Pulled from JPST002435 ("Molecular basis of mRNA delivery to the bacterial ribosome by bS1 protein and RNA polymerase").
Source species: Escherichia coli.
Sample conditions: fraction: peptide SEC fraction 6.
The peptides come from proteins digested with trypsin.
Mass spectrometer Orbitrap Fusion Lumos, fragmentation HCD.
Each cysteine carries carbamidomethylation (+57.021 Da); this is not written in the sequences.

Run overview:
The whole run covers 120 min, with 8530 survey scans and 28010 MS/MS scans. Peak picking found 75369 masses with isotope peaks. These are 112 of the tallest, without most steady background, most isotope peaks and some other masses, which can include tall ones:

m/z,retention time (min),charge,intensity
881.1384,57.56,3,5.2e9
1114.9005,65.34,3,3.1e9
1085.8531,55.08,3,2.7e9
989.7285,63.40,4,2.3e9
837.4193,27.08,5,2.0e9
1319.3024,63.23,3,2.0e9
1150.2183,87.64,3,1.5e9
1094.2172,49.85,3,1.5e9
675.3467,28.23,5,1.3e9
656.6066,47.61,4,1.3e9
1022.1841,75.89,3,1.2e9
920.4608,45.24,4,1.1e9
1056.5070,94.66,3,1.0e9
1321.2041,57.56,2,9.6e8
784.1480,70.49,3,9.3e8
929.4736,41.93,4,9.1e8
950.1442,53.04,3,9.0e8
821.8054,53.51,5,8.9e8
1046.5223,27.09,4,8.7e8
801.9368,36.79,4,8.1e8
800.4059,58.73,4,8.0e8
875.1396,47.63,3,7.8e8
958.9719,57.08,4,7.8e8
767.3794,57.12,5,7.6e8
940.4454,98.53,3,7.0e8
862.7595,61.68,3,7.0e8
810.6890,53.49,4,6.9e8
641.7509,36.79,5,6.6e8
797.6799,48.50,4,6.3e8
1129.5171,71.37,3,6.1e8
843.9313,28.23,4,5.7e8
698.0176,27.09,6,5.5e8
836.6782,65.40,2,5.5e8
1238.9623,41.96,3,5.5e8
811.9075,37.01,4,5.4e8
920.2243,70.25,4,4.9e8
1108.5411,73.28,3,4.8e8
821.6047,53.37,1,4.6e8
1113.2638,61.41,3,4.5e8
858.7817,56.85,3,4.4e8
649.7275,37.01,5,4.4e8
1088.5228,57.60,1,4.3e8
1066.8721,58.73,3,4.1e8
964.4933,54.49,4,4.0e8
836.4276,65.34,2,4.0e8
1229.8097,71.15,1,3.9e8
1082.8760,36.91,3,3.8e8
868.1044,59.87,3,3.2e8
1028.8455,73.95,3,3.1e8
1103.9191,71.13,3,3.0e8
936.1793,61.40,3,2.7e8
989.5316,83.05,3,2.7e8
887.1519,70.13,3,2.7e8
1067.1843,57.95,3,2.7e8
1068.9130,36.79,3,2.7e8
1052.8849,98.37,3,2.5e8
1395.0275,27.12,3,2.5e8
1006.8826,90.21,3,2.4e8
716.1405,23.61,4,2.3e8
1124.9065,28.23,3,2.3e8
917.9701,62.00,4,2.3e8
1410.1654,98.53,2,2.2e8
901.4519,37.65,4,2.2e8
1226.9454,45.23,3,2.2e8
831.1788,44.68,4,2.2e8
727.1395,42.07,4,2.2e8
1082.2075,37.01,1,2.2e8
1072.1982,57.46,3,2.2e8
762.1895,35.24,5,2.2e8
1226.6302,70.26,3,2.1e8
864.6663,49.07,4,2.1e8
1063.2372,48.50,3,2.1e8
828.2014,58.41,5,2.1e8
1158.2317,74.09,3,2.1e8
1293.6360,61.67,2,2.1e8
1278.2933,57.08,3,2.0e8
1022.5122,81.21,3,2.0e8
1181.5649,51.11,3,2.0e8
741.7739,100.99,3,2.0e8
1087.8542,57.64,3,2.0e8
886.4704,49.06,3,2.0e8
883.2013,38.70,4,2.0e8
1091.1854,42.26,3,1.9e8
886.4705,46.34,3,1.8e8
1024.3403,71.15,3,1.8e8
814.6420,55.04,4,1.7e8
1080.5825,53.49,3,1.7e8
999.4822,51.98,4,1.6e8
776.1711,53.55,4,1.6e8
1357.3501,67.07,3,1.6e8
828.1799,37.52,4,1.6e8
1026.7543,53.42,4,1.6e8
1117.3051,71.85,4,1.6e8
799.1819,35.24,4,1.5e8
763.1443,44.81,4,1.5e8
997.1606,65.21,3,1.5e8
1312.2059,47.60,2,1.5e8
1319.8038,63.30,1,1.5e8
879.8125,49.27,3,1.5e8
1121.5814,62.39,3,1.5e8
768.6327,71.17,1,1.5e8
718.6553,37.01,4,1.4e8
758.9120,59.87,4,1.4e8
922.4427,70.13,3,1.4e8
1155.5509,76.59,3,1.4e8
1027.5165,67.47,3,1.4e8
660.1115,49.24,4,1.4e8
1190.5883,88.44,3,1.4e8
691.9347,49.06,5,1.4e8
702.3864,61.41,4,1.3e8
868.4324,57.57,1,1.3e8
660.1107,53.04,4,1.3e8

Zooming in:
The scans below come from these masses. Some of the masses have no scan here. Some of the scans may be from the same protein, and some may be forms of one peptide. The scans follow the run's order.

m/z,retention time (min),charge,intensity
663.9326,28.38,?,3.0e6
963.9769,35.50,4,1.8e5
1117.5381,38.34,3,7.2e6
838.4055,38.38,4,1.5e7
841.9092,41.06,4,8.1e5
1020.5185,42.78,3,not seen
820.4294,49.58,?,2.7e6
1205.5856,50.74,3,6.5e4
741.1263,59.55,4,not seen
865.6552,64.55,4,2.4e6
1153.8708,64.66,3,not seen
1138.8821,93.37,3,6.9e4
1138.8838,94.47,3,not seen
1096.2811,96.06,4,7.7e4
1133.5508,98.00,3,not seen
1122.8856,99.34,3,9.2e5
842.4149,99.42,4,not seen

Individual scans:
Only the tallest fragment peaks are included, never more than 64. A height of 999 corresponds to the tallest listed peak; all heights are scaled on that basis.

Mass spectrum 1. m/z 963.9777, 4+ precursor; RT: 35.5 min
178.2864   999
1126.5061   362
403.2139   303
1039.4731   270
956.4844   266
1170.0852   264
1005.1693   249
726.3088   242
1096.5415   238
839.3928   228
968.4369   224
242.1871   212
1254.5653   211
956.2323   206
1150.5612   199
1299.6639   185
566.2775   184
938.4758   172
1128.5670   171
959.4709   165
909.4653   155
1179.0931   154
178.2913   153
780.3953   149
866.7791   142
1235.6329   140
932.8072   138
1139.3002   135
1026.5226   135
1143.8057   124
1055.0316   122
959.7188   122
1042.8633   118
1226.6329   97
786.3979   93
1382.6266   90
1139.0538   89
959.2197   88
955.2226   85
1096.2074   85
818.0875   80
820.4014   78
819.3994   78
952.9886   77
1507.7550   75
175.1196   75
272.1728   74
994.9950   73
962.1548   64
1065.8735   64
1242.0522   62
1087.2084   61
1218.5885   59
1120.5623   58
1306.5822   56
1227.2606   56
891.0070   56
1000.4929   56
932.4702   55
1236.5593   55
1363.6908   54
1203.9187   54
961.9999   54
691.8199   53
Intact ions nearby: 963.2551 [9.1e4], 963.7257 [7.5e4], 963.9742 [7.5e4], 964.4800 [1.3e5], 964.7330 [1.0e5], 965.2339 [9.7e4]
Possible sequences:
- GLIYNEVHLHAPHAEQLEGFTLQQSAELCYPMR isolated at M+1 | 0.90
Protein: 23S rRNA (guanine(745)-N(1))-methyltransferase (rlmA, P36999)
What each peak is: {"y1": 175.1196, "y3": 403.2139, "y4": 566.2775, "y11 2+": 691.8199, "y5": 726.3088, "b21 3+": 786.3979, "y6": 839.3928, "b23 3+": 866.7791, "b24 3+": 909.4653, "b25 3+": 938.4758, "b17-H2O 2+": 952.9886, "precursor-H2O 4+": 959.2197, "precursor-NH3 4+": 959.4709, "precursor-NH3 4+ isotope": 959.7188, "b17 2+": 961.9999, "b26 3+": 962.1548, "y7": 968.4369, "b27 3+": 1005.1693, "b18 2+": 1026.5226, "y8": 1039.4731, "b28 3+": 1042.8633, "b19 2+": 1055.0316, "b29 3+": 1096.2074, "b29 3+ isotope": 1096.5415, "y9": 1126.5061, "b20 2+": 1128.5670, "b30 3+": 1150.5612, "b21-H2O 2+": 1170.0852, "b21 2+": 1179.0931, "b22-H2O 2+": 1226.6329, "b22 2+": 1235.6329, "y10-H2O": 1236.5593, "y10": 1254.5653, "b23 2+": 1299.6639, "b24 2+": 1363.6908, "y11": 1382.6266}

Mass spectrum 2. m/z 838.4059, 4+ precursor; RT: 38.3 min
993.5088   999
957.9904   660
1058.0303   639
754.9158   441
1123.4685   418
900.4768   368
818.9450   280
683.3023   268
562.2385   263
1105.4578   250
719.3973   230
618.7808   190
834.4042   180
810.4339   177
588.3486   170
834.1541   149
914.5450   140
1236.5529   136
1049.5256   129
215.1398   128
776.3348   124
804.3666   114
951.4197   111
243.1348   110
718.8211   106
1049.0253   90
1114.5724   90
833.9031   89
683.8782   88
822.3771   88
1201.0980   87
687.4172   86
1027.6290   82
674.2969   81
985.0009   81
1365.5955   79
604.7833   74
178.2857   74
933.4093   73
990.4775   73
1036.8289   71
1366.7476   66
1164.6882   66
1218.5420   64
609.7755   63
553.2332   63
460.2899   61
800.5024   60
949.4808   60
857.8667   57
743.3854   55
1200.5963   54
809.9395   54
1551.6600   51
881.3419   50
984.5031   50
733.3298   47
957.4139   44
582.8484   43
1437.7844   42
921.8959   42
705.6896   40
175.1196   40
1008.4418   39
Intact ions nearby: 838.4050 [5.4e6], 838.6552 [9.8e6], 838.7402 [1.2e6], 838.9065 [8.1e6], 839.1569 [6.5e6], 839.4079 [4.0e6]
Possible sequences:
- ELAEHNGAEGDLEADYQAASDHLNLVQTALR | 0.99
Protein: Chromosome partition protein MukB (mukB, P22523)
What each peak is: {"y1": 175.1196, "a2": 215.1398, "b2": 243.1348, "y4": 460.2899, "b11-H2O 2+": 553.2332, "b11 2+": 562.2385, "y10 2+": 582.8484, "y5": 588.3486, "b12-H2O 2+": 609.7755, "b12 2+": 618.7808, "b13-H2O 2+": 674.2969, "b13 2+": 683.3023, "y12 2+": 683.8782, "y6": 687.4172, "y19 3+": 705.6896, "b14 2+": 718.8211, "y13 2+": 719.3973, "b7-H2O": 733.3298, "y20 3+": 743.3854, "y14 2+": 754.9158, "b15 2+": 776.3348, "y7": 800.5024, "b8-H2O": 804.3666, "y15-H2O 2+": 809.9395, "y15-NH3 2+": 810.4339, "y15 2+": 818.9450, "b8": 822.3771, "precursor-H2O 4+": 833.9031, "precursor-NH3 4+": 834.1541, "precursor-NH3 4+ isotope": 834.4042, "b16 2+": 857.8667, "y16 2+": 900.4768, "y8": 914.5450, "b17 2+": 921.8959, "b9-H2O": 933.4093, "y17-NH3 2+": 949.4808, "b9": 951.4197, "b18 2+": 957.4139, "y17 2+": 957.9904, "y18-H2O 2+": 984.5031, "y18-NH3 2+": 985.0009, "y18 2+": 993.5088, "b10": 1008.4418, "y9": 1027.6290, "y29 3+": 1036.8289, "y19-H2O 2+": 1049.0253, "y19-NH3 2+": 1049.5256, "y19 2+": 1058.0303, "b11-H2O": 1105.4578, "y20 2+": 1114.5724, "b11": 1123.4685, "y10": 1164.6882, "y22 2+": 1200.5963, "y22 2+ isotope": 1201.0980, "b12-H2O": 1218.5420, "b12": 1236.5529, "b13": 1365.5955, "y12": 1366.7476, "y13": 1437.7844, "b15": 1551.6600}

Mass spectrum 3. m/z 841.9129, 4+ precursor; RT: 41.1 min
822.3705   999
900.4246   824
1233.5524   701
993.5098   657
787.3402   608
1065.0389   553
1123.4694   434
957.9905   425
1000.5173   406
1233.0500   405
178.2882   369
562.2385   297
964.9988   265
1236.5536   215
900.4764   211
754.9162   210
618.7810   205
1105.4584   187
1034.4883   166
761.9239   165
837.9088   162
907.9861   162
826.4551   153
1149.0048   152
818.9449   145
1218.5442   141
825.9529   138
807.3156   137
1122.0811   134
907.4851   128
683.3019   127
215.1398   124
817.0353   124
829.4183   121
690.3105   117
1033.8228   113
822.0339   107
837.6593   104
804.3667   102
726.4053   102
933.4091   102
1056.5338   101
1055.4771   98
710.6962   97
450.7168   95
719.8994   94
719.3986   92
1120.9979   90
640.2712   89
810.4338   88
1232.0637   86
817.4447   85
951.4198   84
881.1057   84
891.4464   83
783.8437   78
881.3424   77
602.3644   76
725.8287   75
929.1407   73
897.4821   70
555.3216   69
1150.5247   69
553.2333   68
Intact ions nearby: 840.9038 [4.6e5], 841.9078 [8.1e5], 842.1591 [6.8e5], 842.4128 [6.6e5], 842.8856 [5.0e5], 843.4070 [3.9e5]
Possible sequences: unknown

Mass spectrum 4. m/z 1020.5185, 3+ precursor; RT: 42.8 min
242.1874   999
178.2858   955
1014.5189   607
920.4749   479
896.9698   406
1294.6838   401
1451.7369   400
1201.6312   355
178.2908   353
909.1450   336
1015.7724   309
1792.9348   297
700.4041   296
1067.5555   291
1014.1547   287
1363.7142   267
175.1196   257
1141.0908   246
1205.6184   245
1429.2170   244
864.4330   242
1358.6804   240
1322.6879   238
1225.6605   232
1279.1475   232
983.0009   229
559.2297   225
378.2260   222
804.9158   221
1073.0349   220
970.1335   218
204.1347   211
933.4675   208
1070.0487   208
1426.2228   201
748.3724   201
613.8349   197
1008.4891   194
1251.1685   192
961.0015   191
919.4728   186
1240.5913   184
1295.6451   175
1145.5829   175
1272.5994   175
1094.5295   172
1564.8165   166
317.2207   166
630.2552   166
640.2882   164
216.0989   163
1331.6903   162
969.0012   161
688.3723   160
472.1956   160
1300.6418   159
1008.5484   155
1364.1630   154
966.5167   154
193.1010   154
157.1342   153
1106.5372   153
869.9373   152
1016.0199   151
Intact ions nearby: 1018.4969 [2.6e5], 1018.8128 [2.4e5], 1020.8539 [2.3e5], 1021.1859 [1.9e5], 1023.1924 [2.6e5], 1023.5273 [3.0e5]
Possible sequences:
- GNYHSVSITINATHIEQVETLYEE[+14.0157]LGK | 0.65
- GNYHSVSITINATHIEQVETLYE[+14.0157]ELGK | 0.20
- another sequence or form | 0.15
The site of the modification is ambiguous.
Protein: UPF0250 protein YbeD (ybeD, P0A8J6)
What each peak is (first sequence): {"y2": 204.1347, "y3": 317.2207, "b4": 472.1956, "b5": 559.2297, "b6-H2O": 640.2882, "b14 2+": 748.3724, "b15 2+": 804.9158, "y24 3+": 909.1450, "b17 2+": 933.4675, "y8": 966.5167, "b18 2+": 983.0009, "precursor-H2O 3+": 1014.5189, "b21-H2O 2+": 1145.5829, "y21 2+": 1201.6312, "b12-NH3": 1240.5913, "y22 2+": 1251.1685, "y23 2+": 1294.6838, "b23 2+": 1300.6418, "y11": 1322.6879, "b13": 1358.6804, "y12": 1451.7369, "y13": 1564.8165}

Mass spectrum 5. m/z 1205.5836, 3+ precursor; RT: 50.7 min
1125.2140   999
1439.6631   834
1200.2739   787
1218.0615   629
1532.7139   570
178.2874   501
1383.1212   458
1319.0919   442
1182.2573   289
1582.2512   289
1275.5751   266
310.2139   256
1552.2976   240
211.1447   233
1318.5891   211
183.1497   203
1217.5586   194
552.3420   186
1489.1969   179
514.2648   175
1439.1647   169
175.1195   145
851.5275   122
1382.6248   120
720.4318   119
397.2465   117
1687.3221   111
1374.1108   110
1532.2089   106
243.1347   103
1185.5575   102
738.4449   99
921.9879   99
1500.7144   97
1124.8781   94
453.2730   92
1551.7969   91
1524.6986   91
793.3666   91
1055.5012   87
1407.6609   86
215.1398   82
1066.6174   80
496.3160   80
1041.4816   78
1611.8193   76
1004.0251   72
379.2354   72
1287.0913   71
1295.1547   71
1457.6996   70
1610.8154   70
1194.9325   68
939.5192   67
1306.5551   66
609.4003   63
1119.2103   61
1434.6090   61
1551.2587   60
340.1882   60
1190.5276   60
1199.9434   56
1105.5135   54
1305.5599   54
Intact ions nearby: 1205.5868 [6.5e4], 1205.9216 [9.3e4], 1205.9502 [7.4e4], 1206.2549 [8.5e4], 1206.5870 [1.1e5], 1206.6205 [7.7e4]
Possible sequences:
- LEPIVSVLQSDPEQFEQLKEDYAYSQQM[+15.9949]QR | 0.90
Protein: Chromosome partition protein MukB (mukB, P22523)
What each peak is: {"y1": 175.1195, "a2": 215.1398, "b2": 243.1347, "b3": 340.1882, "b4": 453.2730, "b5": 552.3420, "b7-H2O": 720.4318, "b7": 738.4449, "y6": 793.3666, "b8": 851.5275, "b10": 1066.6174, "y28 3+": 1124.8781, "y19-CH4SO 2+": 1185.5575, "y9": 1190.5276, "y19 2+": 1217.5586, "y10": 1305.5599, "y10 isotope": 1306.5551, "y21 2+": 1318.5891, "y21 2+ isotope": 1319.0919, "y22-NH3 2+": 1374.1108, "y22 2+": 1382.6248, "y11": 1434.6090, "y23 2+": 1439.1647, "y25 2+": 1532.2089}

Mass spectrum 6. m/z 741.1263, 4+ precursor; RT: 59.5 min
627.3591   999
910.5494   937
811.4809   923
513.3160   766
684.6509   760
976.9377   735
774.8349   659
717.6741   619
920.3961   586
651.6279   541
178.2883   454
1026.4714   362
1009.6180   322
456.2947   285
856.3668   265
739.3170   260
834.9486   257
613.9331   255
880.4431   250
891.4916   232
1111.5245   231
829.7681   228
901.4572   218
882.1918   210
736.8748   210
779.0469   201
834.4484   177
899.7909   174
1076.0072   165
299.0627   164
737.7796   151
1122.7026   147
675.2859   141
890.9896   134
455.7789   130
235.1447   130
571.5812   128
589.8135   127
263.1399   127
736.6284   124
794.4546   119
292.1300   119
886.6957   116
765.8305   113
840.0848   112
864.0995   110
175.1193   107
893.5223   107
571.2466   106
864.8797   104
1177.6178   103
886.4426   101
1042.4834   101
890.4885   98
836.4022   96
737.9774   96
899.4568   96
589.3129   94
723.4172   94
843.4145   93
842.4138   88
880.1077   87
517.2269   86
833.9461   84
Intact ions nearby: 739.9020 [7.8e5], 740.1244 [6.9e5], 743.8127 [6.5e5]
Possible sequences:
- MSMAQTAHSQFEQAYQLVVAINGPLAR | 0.99
Protein: Chromosome partition protein MukB (mukB, P22523)
What each peak is: {"y1": 175.1193, "YQ internal": 292.1300, "y9 2+": 455.7789, "y4": 456.2947, "y5": 513.3160, "y6": 627.3591, "b12 2+": 675.2859, "y7-NH3": 723.4172, "precursor-H2O 4+": 736.6284, "precursor-NH3 4+": 736.8748, "b13 2+": 739.3170, "b14-H2O 2+": 765.8305, "b14 2+": 774.8349, "y8-NH3": 794.4546, "y8": 811.4809, "b15 2+": 856.3668, "y9-NH3": 893.5223, "y9": 910.5494, "b16 2+": 920.3961, "b17 2+": 976.9377, "y10": 1009.6180, "b18 2+": 1026.4714, "b19 2+": 1076.0072, "b20 2+": 1111.5245, "y11": 1122.7026}

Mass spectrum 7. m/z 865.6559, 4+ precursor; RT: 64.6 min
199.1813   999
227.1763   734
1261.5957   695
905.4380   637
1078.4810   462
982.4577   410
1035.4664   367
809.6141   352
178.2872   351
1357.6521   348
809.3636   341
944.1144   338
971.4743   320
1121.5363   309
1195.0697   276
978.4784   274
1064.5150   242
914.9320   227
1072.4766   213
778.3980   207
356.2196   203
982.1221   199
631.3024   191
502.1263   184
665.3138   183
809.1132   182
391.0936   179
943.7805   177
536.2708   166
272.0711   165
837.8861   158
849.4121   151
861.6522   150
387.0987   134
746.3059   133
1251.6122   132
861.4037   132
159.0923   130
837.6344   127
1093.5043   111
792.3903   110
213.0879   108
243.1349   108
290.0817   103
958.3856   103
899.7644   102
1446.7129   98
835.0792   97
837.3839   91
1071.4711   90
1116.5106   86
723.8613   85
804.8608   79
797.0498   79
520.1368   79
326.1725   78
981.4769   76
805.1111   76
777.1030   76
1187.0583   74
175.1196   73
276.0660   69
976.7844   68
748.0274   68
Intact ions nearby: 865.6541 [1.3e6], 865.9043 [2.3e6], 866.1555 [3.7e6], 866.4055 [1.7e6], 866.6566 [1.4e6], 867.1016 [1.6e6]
Possible sequences:
- LLECDDPDLFNWLMNHGKPADAELEMMVR | 0.99
Protein: FAD assembly factor SdhE (sdhE, P64561)
What each peak is: {"Imm-W": 159.0923, "y1": 175.1196, "a2": 199.1813, "DP internal": 213.0879, "b2": 227.1763, "LE internal": 243.1349, "EC-H2O internal": 272.0711, "CD internal": 276.0660, "EC internal": 290.0817, "PDL internal": 326.1725, "b3": 356.2196, "CDD internal": 391.0936, "ECDD internal": 520.1368, "y4": 536.2708, "y11 2+": 631.3024, "y5": 665.3138, "y13 2+": 723.8613, "b6": 746.3059, "y19 3+": 748.0274, "y6": 778.3980, "y14 2+": 792.3903, "y20 3+": 797.0498, "y27 4+": 809.1132, "y27 4+ isotope": 809.3636, "y27 4+ 2nd isotope": 809.6141, "y28 4+": 837.3839, "y28 4+ isotope": 837.6344, "y28 4+ 2nd isotope": 837.8861, "y15 2+": 849.4121, "precursor-NH3 4+": 861.4037, "precursor-NH3 4+ isotope": 861.6522, "y23 3+": 905.4380, "y16 2+": 914.9320, "y24 3+": 943.7805, "y24 3+ isotope": 944.1144, "b8": 958.3856, "y17 2+": 971.4743, "y8": 978.4784, "y25 3+": 982.1221, "y25 3+ isotope": 982.4577, "y26 3+": 1035.4664, "y18 2+": 1064.5150, "b9": 1071.4711, "y27 3+": 1078.4810, "y9": 1093.5043, "y19 2+": 1121.5363, "y20 2+": 1195.0697, "y21 2+": 1251.6122, "y11": 1261.5957, "y23 2+": 1357.6521, "y13": 1446.7129}

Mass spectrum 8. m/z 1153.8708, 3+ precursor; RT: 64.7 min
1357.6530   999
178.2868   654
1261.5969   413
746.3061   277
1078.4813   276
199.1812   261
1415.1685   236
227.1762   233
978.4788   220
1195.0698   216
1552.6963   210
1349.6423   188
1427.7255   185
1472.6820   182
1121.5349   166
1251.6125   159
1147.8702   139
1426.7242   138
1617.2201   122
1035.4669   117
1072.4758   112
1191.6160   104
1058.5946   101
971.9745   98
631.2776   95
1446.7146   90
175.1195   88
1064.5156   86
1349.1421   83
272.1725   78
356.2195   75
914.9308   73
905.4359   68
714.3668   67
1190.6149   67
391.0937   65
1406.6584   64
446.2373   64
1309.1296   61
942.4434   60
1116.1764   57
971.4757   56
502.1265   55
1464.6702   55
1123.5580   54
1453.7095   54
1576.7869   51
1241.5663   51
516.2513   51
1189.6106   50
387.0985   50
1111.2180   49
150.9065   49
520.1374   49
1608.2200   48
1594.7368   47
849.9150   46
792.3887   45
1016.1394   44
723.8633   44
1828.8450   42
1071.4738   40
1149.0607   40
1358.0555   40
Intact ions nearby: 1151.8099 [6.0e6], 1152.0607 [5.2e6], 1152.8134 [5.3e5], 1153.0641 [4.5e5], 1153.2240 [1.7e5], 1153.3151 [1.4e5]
The same neutral mass as scan 7, at another charge and at about the same time. Shared peaks include that scan's y17 2+, y18 2+, y19 2+, y20 2+, y21 2+, y23 2+, y26 3+ and y27 3+.
Possible sequences:
- LLECDDPDLFNWLMNHGKPADAELEMMVR | 0.99
Protein: FAD assembly factor SdhE (sdhE, P64561)
What each peak is: {"y1": 175.1195, "a2": 199.1812, "b2": 227.1762, "b3": 356.2195, "CDD internal": 391.0937, "b4": 516.2513, "ECDD internal": 520.1374, "b5": 631.2776, "y13 2+": 723.8633, "b6": 746.3061, "y14 2+": 792.3887, "y16 2+": 914.9308, "y17 2+": 971.4757, "y17 2+ isotope": 971.9745, "y8": 978.4788, "y26 3+": 1035.4669, "y18 2+": 1064.5156, "b9": 1071.4738, "y27 3+": 1078.4813, "y28 3+": 1116.1764, "y19 2+": 1121.5349, "precursor-H2O 3+": 1147.8702, "y20 2+": 1195.0698, "b21 2+": 1241.5663, "y21 2+": 1251.6125, "y11": 1261.5969, "y22 2+": 1309.1296, "y23-NH3 2+": 1349.1421, "y23-NH3 2+ isotope": 1349.6423, "y23 2+": 1357.6530, "y24-NH3 2+": 1406.6584, "y24 2+": 1415.1685, "y13": 1446.7146, "y25 2+": 1472.6820, "y26 2+": 1552.6963, "y27-H2O 2+": 1608.2200, "y27 2+": 1617.2201, "y16": 1828.8450}

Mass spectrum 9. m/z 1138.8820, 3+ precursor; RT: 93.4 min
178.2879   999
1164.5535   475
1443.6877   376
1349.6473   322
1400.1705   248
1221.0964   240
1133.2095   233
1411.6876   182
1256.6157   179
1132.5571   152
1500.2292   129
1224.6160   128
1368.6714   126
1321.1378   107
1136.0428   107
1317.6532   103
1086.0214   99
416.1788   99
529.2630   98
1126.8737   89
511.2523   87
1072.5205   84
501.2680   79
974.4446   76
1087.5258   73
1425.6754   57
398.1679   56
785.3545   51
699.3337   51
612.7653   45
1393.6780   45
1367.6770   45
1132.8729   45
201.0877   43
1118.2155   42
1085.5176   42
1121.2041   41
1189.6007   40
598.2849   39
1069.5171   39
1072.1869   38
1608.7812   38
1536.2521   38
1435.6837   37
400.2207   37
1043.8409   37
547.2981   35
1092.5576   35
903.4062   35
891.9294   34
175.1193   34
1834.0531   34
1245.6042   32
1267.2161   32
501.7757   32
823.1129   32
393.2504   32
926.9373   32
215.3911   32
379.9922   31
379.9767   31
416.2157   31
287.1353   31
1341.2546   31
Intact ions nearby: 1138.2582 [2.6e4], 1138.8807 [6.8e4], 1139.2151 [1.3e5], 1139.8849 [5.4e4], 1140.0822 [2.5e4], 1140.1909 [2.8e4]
Possible sequences:
- AESGALSTGEAIGTGMSILVM[+15.9949]VVQSW[+31.9898]EDESRR | 0.35
- another sequence or form | 0.65
Protein: Chromosome partition protein MukB (mukB, P22523), if the peptide is right
What each peak is: {"y1": 175.1193, "b2": 201.0877, "b5-H2O": 398.1679, "b5": 416.1788, "a6": 501.2680, "b6-H2O": 511.2523, "b6": 529.2630, "y4": 547.2981, "b7-H2O": 598.2849, "y9 2+": 612.7653, "b8-H2O": 699.3337, "y12 2+": 785.3545, "b10": 903.4062, "b11": 974.4446, "b12-H2O": 1069.5171, "y30 3+": 1072.1869, "y30 3+ isotope": 1072.5205, "y18 2+": 1085.5176, "y18 2+ isotope": 1086.0214, "b12": 1087.5258, "y20-CH4SO 2+": 1132.5571, "precursor-H2O 3+": 1132.8729, "precursor-NH3 3+": 1133.2095, "y19 2+": 1136.0428, "y20 2+": 1164.5535, "y21 2+": 1221.0964, "y22-CH4SO 2+": 1224.6160, "b14": 1245.6042, "y22 2+": 1256.6157, "y24-CH4SO 2+": 1317.6532, "y23 2+": 1321.1378, "y24 2+": 1349.6473, "y25 2+": 1400.1705, "y26-CH4SO 2+": 1411.6876, "y26 2+": 1443.6877, "y27 2+": 1500.2292}

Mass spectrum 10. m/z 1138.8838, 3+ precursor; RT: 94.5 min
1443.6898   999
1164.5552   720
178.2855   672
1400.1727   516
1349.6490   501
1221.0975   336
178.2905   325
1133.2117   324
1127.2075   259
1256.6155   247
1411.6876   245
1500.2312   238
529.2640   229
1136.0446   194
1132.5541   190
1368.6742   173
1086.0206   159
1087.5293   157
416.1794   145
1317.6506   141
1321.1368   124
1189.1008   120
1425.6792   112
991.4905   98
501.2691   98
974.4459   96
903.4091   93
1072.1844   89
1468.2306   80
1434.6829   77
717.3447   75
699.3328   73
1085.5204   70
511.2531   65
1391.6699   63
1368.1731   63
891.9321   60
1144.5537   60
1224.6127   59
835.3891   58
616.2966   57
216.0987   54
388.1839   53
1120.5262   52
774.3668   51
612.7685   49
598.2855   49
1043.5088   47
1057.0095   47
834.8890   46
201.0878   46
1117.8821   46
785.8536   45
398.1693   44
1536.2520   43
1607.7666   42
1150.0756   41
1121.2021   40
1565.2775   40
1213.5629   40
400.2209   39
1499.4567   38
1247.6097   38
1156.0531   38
Possible sequences:
- AESGALSTGEAIGTGMSILVM[+15.9949]VVQSW[+31.9898]EDESRR | 0.35
- another sequence or form | 0.65
Protein: Chromosome partition protein MukB (mukB, P22523), if the peptide is right
What each peak is: {"b2": 201.0878, "QS internal": 216.0987, "a5": 388.1839, "b5-H2O": 398.1693, "b5": 416.1794, "a6": 501.2691, "b6-H2O": 511.2531, "b6": 529.2640, "b7-H2O": 598.2855, "y9 2+": 612.7685, "b7": 616.2966, "b8-H2O": 699.3328, "b8": 717.3447, "b9": 774.3668, "y13 2+": 834.8890, "y13 2+ isotope": 835.3891, "b10": 903.4091, "b11": 974.4459, "y16 2+": 991.4905, "y17 2+": 1057.0095, "y30 3+": 1072.1844, "y18 2+": 1085.5204, "y18 2+ isotope": 1086.0206, "b12": 1087.5293, "y20-CH4SO 2+": 1132.5541, "precursor-NH3 3+": 1133.2117, "y19 2+": 1136.0446, "b13": 1144.5537, "y20-NH3 2+": 1156.0531, "y20 2+": 1164.5552, "y21-CH4SO 2+": 1189.1008, "y21 2+": 1221.0975, "y22-CH4SO 2+": 1224.6127, "y22-H2O 2+": 1247.6097, "y22 2+": 1256.6155, "y24-CH4SO 2+": 1317.6506, "y23 2+": 1321.1368, "y24 2+": 1349.6490, "y25-CH4SO 2+": 1368.1731, "y25-CH4SO 2+ isotope": 1368.6742, "y25-NH3 2+": 1391.6699, "y25 2+": 1400.1727, "y26-CH4SO 2+": 1411.6876, "y26-H2O 2+": 1434.6829, "y26 2+": 1443.6898, "y27-CH4SO 2+": 1468.2306, "y27 2+": 1500.2312, "y30 2+": 1607.7666}

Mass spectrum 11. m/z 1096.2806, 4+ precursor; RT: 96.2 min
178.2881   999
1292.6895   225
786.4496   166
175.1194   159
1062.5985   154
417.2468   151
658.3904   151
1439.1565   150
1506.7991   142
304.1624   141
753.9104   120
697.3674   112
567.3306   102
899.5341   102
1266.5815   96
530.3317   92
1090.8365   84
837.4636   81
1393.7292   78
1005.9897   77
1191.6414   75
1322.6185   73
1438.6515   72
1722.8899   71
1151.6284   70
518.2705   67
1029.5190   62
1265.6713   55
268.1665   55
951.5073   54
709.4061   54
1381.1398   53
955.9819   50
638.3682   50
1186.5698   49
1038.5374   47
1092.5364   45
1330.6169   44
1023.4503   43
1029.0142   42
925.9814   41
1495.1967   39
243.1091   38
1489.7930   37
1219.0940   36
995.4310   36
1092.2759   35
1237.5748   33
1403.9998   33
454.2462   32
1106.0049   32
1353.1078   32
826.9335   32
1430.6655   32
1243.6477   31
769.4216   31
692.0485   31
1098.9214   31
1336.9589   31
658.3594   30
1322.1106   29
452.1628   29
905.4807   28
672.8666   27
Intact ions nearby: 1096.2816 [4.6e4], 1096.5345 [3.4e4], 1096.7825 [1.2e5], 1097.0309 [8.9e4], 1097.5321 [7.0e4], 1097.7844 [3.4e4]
Possible sequences:
- APVWLAAQNSLNQLSEQCGEEFTSSQDVTEYLQQLLER | 0.99
Protein: Chromosome partition protein MukB (mukB, P22523)
What each peak is: {"y1": 175.1194, "QN internal": 243.1091, "b3": 268.1665, "y2": 304.1624, "y3": 417.2468, "b4": 454.2462, "y4": 530.3317, "b5": 567.3306, "b6": 638.3682, "y5": 658.3904, "b7": 709.4061, "y6-NH3": 769.4216, "y6": 786.4496, "b8": 837.4636, "y7": 899.5341, "b9": 951.5073, "y17 2+": 1029.0142, "y17 2+ isotope": 1029.5190, "b10": 1038.5374, "y8": 1062.5985, "b11": 1151.6284, "y20 2+": 1186.5698, "y9": 1191.6414, "b12": 1265.6713, "y21 2+": 1266.5815, "y10": 1292.6895, "y22-NH3 2+": 1322.1106, "y22-NH3 2+ isotope": 1322.6185, "y22 2+": 1330.6169, "b13": 1393.7292, "y24 2+": 1438.6515, "y24 2+ isotope": 1439.1565, "b14-NH3": 1489.7930, "y25 2+": 1495.1967, "b14": 1506.7991, "b16": 1722.8899}

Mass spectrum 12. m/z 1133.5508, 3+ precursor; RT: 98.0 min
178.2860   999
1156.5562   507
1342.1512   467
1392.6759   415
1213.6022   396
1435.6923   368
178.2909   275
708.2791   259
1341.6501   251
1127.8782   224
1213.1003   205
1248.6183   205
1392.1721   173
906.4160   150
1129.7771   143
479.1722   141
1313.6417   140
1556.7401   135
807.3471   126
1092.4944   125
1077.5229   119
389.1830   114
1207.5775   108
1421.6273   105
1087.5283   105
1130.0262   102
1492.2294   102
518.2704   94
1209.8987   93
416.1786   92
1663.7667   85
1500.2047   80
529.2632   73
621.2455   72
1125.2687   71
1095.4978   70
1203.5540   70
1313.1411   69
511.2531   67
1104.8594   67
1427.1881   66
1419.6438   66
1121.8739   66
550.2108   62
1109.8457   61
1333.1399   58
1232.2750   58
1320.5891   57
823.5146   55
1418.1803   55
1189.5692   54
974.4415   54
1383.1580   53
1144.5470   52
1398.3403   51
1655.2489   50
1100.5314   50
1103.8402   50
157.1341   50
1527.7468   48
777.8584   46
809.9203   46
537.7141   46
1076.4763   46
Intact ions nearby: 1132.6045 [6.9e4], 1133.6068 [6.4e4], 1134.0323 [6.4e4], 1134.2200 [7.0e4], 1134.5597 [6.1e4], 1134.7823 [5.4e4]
Possible sequences:
- AESGALSTGEAIGTGM[+15.9949]SILVM[+15.9949]VVQSWEDESRR | 0.90
Protein: Chromosome partition protein MukB (mukB, P22523)
What each peak is: {"b5": 416.1786, "b6-H2O": 511.2531, "b6": 529.2632, "b11": 974.4415, "y18 2+": 1077.5229, "b12": 1087.5283, "precursor-NH3 3+": 1127.8782, "b13": 1144.5470, "y20 2+": 1156.5562, "y21 2+": 1213.1003, "y21 2+ isotope": 1213.6022, "y22 2+": 1248.6183, "y23 2+": 1313.1411, "y23 2+ isotope": 1313.6417, "y24-NH3 2+": 1333.1399, "y24 2+": 1341.6501, "y24 2+ isotope": 1342.1512, "y25-H2O 2+": 1383.1580, "y25 2+": 1392.1721, "y25 2+ isotope": 1392.6759, "y26-NH3 2+": 1427.1881, "y26 2+": 1435.6923, "y27 2+": 1492.2294, "y28 2+": 1527.7468}

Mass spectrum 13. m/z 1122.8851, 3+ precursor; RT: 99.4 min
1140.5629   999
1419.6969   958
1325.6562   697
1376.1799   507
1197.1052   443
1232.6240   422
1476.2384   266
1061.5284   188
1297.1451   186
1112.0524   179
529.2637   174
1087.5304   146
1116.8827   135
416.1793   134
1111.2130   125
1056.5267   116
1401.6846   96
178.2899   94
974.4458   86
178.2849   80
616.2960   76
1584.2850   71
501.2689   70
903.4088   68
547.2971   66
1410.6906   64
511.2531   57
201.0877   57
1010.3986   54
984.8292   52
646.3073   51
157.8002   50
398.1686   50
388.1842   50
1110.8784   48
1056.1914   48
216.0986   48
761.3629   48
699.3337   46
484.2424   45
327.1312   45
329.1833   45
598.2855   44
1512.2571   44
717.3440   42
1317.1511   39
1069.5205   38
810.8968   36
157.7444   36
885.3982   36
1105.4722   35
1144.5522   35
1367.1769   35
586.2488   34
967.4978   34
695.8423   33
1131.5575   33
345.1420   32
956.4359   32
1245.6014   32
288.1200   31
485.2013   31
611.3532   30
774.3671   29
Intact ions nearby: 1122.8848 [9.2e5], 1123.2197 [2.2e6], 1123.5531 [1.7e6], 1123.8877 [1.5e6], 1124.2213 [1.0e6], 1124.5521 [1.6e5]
Compared with scan 12, this peptide measures about 32.00 Da lighter. Shared peaks include that scan's b5, b6, b11, b12 and b13. Shifted by that mass, divided by the ion's charge: that scan's y18 2+ to 1061.5284, y20 2+ to 1140.5629, y21 2+ to 1197.1052, y22 2+ to 1232.6240, y23 2+ to 1297.1451.
Possible sequences:
- AESGALSTGEAIGTGMSILVMVVQSWEDESRR | 0.99
Protein: Chromosome partition protein MukB (mukB, P22523)
What each peak is: {"b2": 201.0877, "QS internal": 216.0986, "b3": 288.1200, "b4-H2O": 327.1312, "SGAL internal": 329.1833, "b4": 345.1420, "a5": 388.1842, "b5-H2O": 398.1686, "b5": 416.1793, "a6": 501.2689, "b6-H2O": 511.2531, "b6": 529.2637, "y4": 547.2971, "b7-H2O": 598.2855, "b7": 616.2960, "y10 2+": 646.3073, "y11 2+": 695.8423, "b8-H2O": 699.3337, "b8": 717.3440, "y12 2+": 761.3629, "b9": 774.3671, "y13 2+": 810.8968, "b10-H2O": 885.3982, "b10": 903.4088, "b11-H2O": 956.4359, "y16 2+": 967.4978, "b11": 974.4458, "y30 3+": 1056.1914, "y30 3+ isotope": 1056.5267, "y18 2+": 1061.5284, "b12-H2O": 1069.5205, "b12": 1087.5304, "y19 2+": 1112.0524, "precursor-H2O 3+": 1116.8827, "y20-H2O 2+": 1131.5575, "y20 2+": 1140.5629, "b13": 1144.5522, "y21 2+": 1197.1052, "y22 2+": 1232.6240, "b14": 1245.6014, "y23 2+": 1297.1451, "y24-NH3 2+": 1317.1511, "y24 2+": 1325.6562, "y25-H2O 2+": 1367.1769, "y25 2+": 1376.1799, "y26-H2O 2+": 1410.6906, "y26 2+": 1419.6969, "y27 2+": 1476.2384}

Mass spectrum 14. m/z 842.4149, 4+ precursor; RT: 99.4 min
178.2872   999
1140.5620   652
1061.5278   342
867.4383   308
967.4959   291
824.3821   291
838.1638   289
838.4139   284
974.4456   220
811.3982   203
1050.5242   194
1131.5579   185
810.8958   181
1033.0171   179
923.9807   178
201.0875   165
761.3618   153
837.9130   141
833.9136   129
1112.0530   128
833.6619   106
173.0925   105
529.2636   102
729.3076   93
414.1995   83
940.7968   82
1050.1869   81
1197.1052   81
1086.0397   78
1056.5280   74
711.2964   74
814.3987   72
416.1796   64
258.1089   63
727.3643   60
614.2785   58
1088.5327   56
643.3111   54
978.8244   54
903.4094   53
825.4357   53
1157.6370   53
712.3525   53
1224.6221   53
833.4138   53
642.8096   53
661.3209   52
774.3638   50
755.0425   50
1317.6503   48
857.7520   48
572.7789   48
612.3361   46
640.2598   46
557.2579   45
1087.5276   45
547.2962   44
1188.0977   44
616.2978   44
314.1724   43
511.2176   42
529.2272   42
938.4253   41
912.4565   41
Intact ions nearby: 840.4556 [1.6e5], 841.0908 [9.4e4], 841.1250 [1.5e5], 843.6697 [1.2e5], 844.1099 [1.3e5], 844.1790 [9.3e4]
Same neutral mass as scan 13, in a different charge state and at about the same time. Recurring here: that scan's y4, y12 2+, y13 2+, y16 2+, y18 2+, y19 2+, y20 2+ and y21 2+.
Possible sequences:
- AESGALSTGEAIGTGMSILVMVVQSWEDESRR | 0.99
Protein: Chromosome partition protein MukB (mukB, P22523)
What each peak is: {"a2": 173.0925, "b2": 201.0875, "GEA internal": 258.1089, "EAI internal": 314.1724, "b5": 416.1796, "b6": 529.2636, "y4": 547.2962, "b7": 616.2978, "y12 2+": 761.3618, "b9": 774.3638, "y13 2+": 810.8958, "y13 2+ isotope": 811.3982, "precursor-H2O 4+": 837.9130, "precursor-NH3 4+": 838.1638, "precursor-NH3 4+ isotope": 838.4139, "y14 2+": 867.4383, "b10": 903.4094, "y15 2+": 923.9807, "y16 2+": 967.4959, "b11": 974.4456, "y17 2+": 1033.0171, "y18 2+": 1061.5278, "b12": 1087.5276, "b12 isotope": 1088.5327, "y19 2+": 1112.0530, "y20-H2O 2+": 1131.5579, "y20 2+": 1140.5620, "y21-H2O 2+": 1188.0977, "y21 2+": 1197.1052}

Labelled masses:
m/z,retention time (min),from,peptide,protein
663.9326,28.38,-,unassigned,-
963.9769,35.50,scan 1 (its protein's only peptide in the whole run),GLIYNEVHLHAPHAEQLEGFTLQQSAELCYPMR isolated at M+1,rlmA (rests on one peptide)
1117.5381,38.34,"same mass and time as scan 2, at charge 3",ELAEHNGAEGDLEADYQAASDHLNLVQTALR,mukB
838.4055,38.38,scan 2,ELAEHNGAEGDLEADYQAASDHLNLVQTALR,mukB
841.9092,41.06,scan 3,unassigned,-
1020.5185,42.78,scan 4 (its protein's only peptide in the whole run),GNYHSVSITINATHIEQVETLYEE[+14.0157]LGK (site uncertain),ybeD (rests on one peptide)
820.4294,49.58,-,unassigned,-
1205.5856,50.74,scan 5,LEPIVSVLQSDPEQFEQLKEDYAYSQQM[+15.9949]QR,mukB
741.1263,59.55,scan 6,MSMAQTAHSQFEQAYQLVVAINGPLAR,mukB
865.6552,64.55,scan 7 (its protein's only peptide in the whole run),LLECDDPDLFNWLMNHGKPADAELEMMVR,sdhE (rests on one peptide)
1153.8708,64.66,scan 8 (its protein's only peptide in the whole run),LLECDDPDLFNWLMNHGKPADAELEMMVR,sdhE (rests on one peptide)
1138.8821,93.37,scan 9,AESGALSTGEAIGTGMSILVM[+15.9949]VVQSW[+31.9898]EDESRR (only a guess),"mukB, if the peptide is right"
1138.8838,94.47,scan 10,AESGALSTGEAIGTGMSILVM[+15.9949]VVQSW[+31.9898]EDESRR (only a guess),"mukB, if the peptide is right"
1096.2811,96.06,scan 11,APVWLAAQNSLNQLSEQCGEEFTSSQDVTEYLQQLLER,mukB
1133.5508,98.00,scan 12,AESGALSTGEAIGTGM[+15.9949]SILVM[+15.9949]VVQSWEDESRR,mukB
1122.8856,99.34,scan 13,AESGALSTGEAIGTGMSILVMVVQSWEDESRR,mukB
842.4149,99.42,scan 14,AESGALSTGEAIGTGMSILVMVVQSWEDESRR,mukB

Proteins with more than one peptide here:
- Scans 2, 5, 6, 11, 12, 13 and 14: 5 peptides of Chromosome partition protein MukB (mukB, P22523). These scans cover residues 315-345, 465-491, 601-638, 922-951 and 1360-1391 of its 1486 residues. Scans 9 and 10 may belong here too.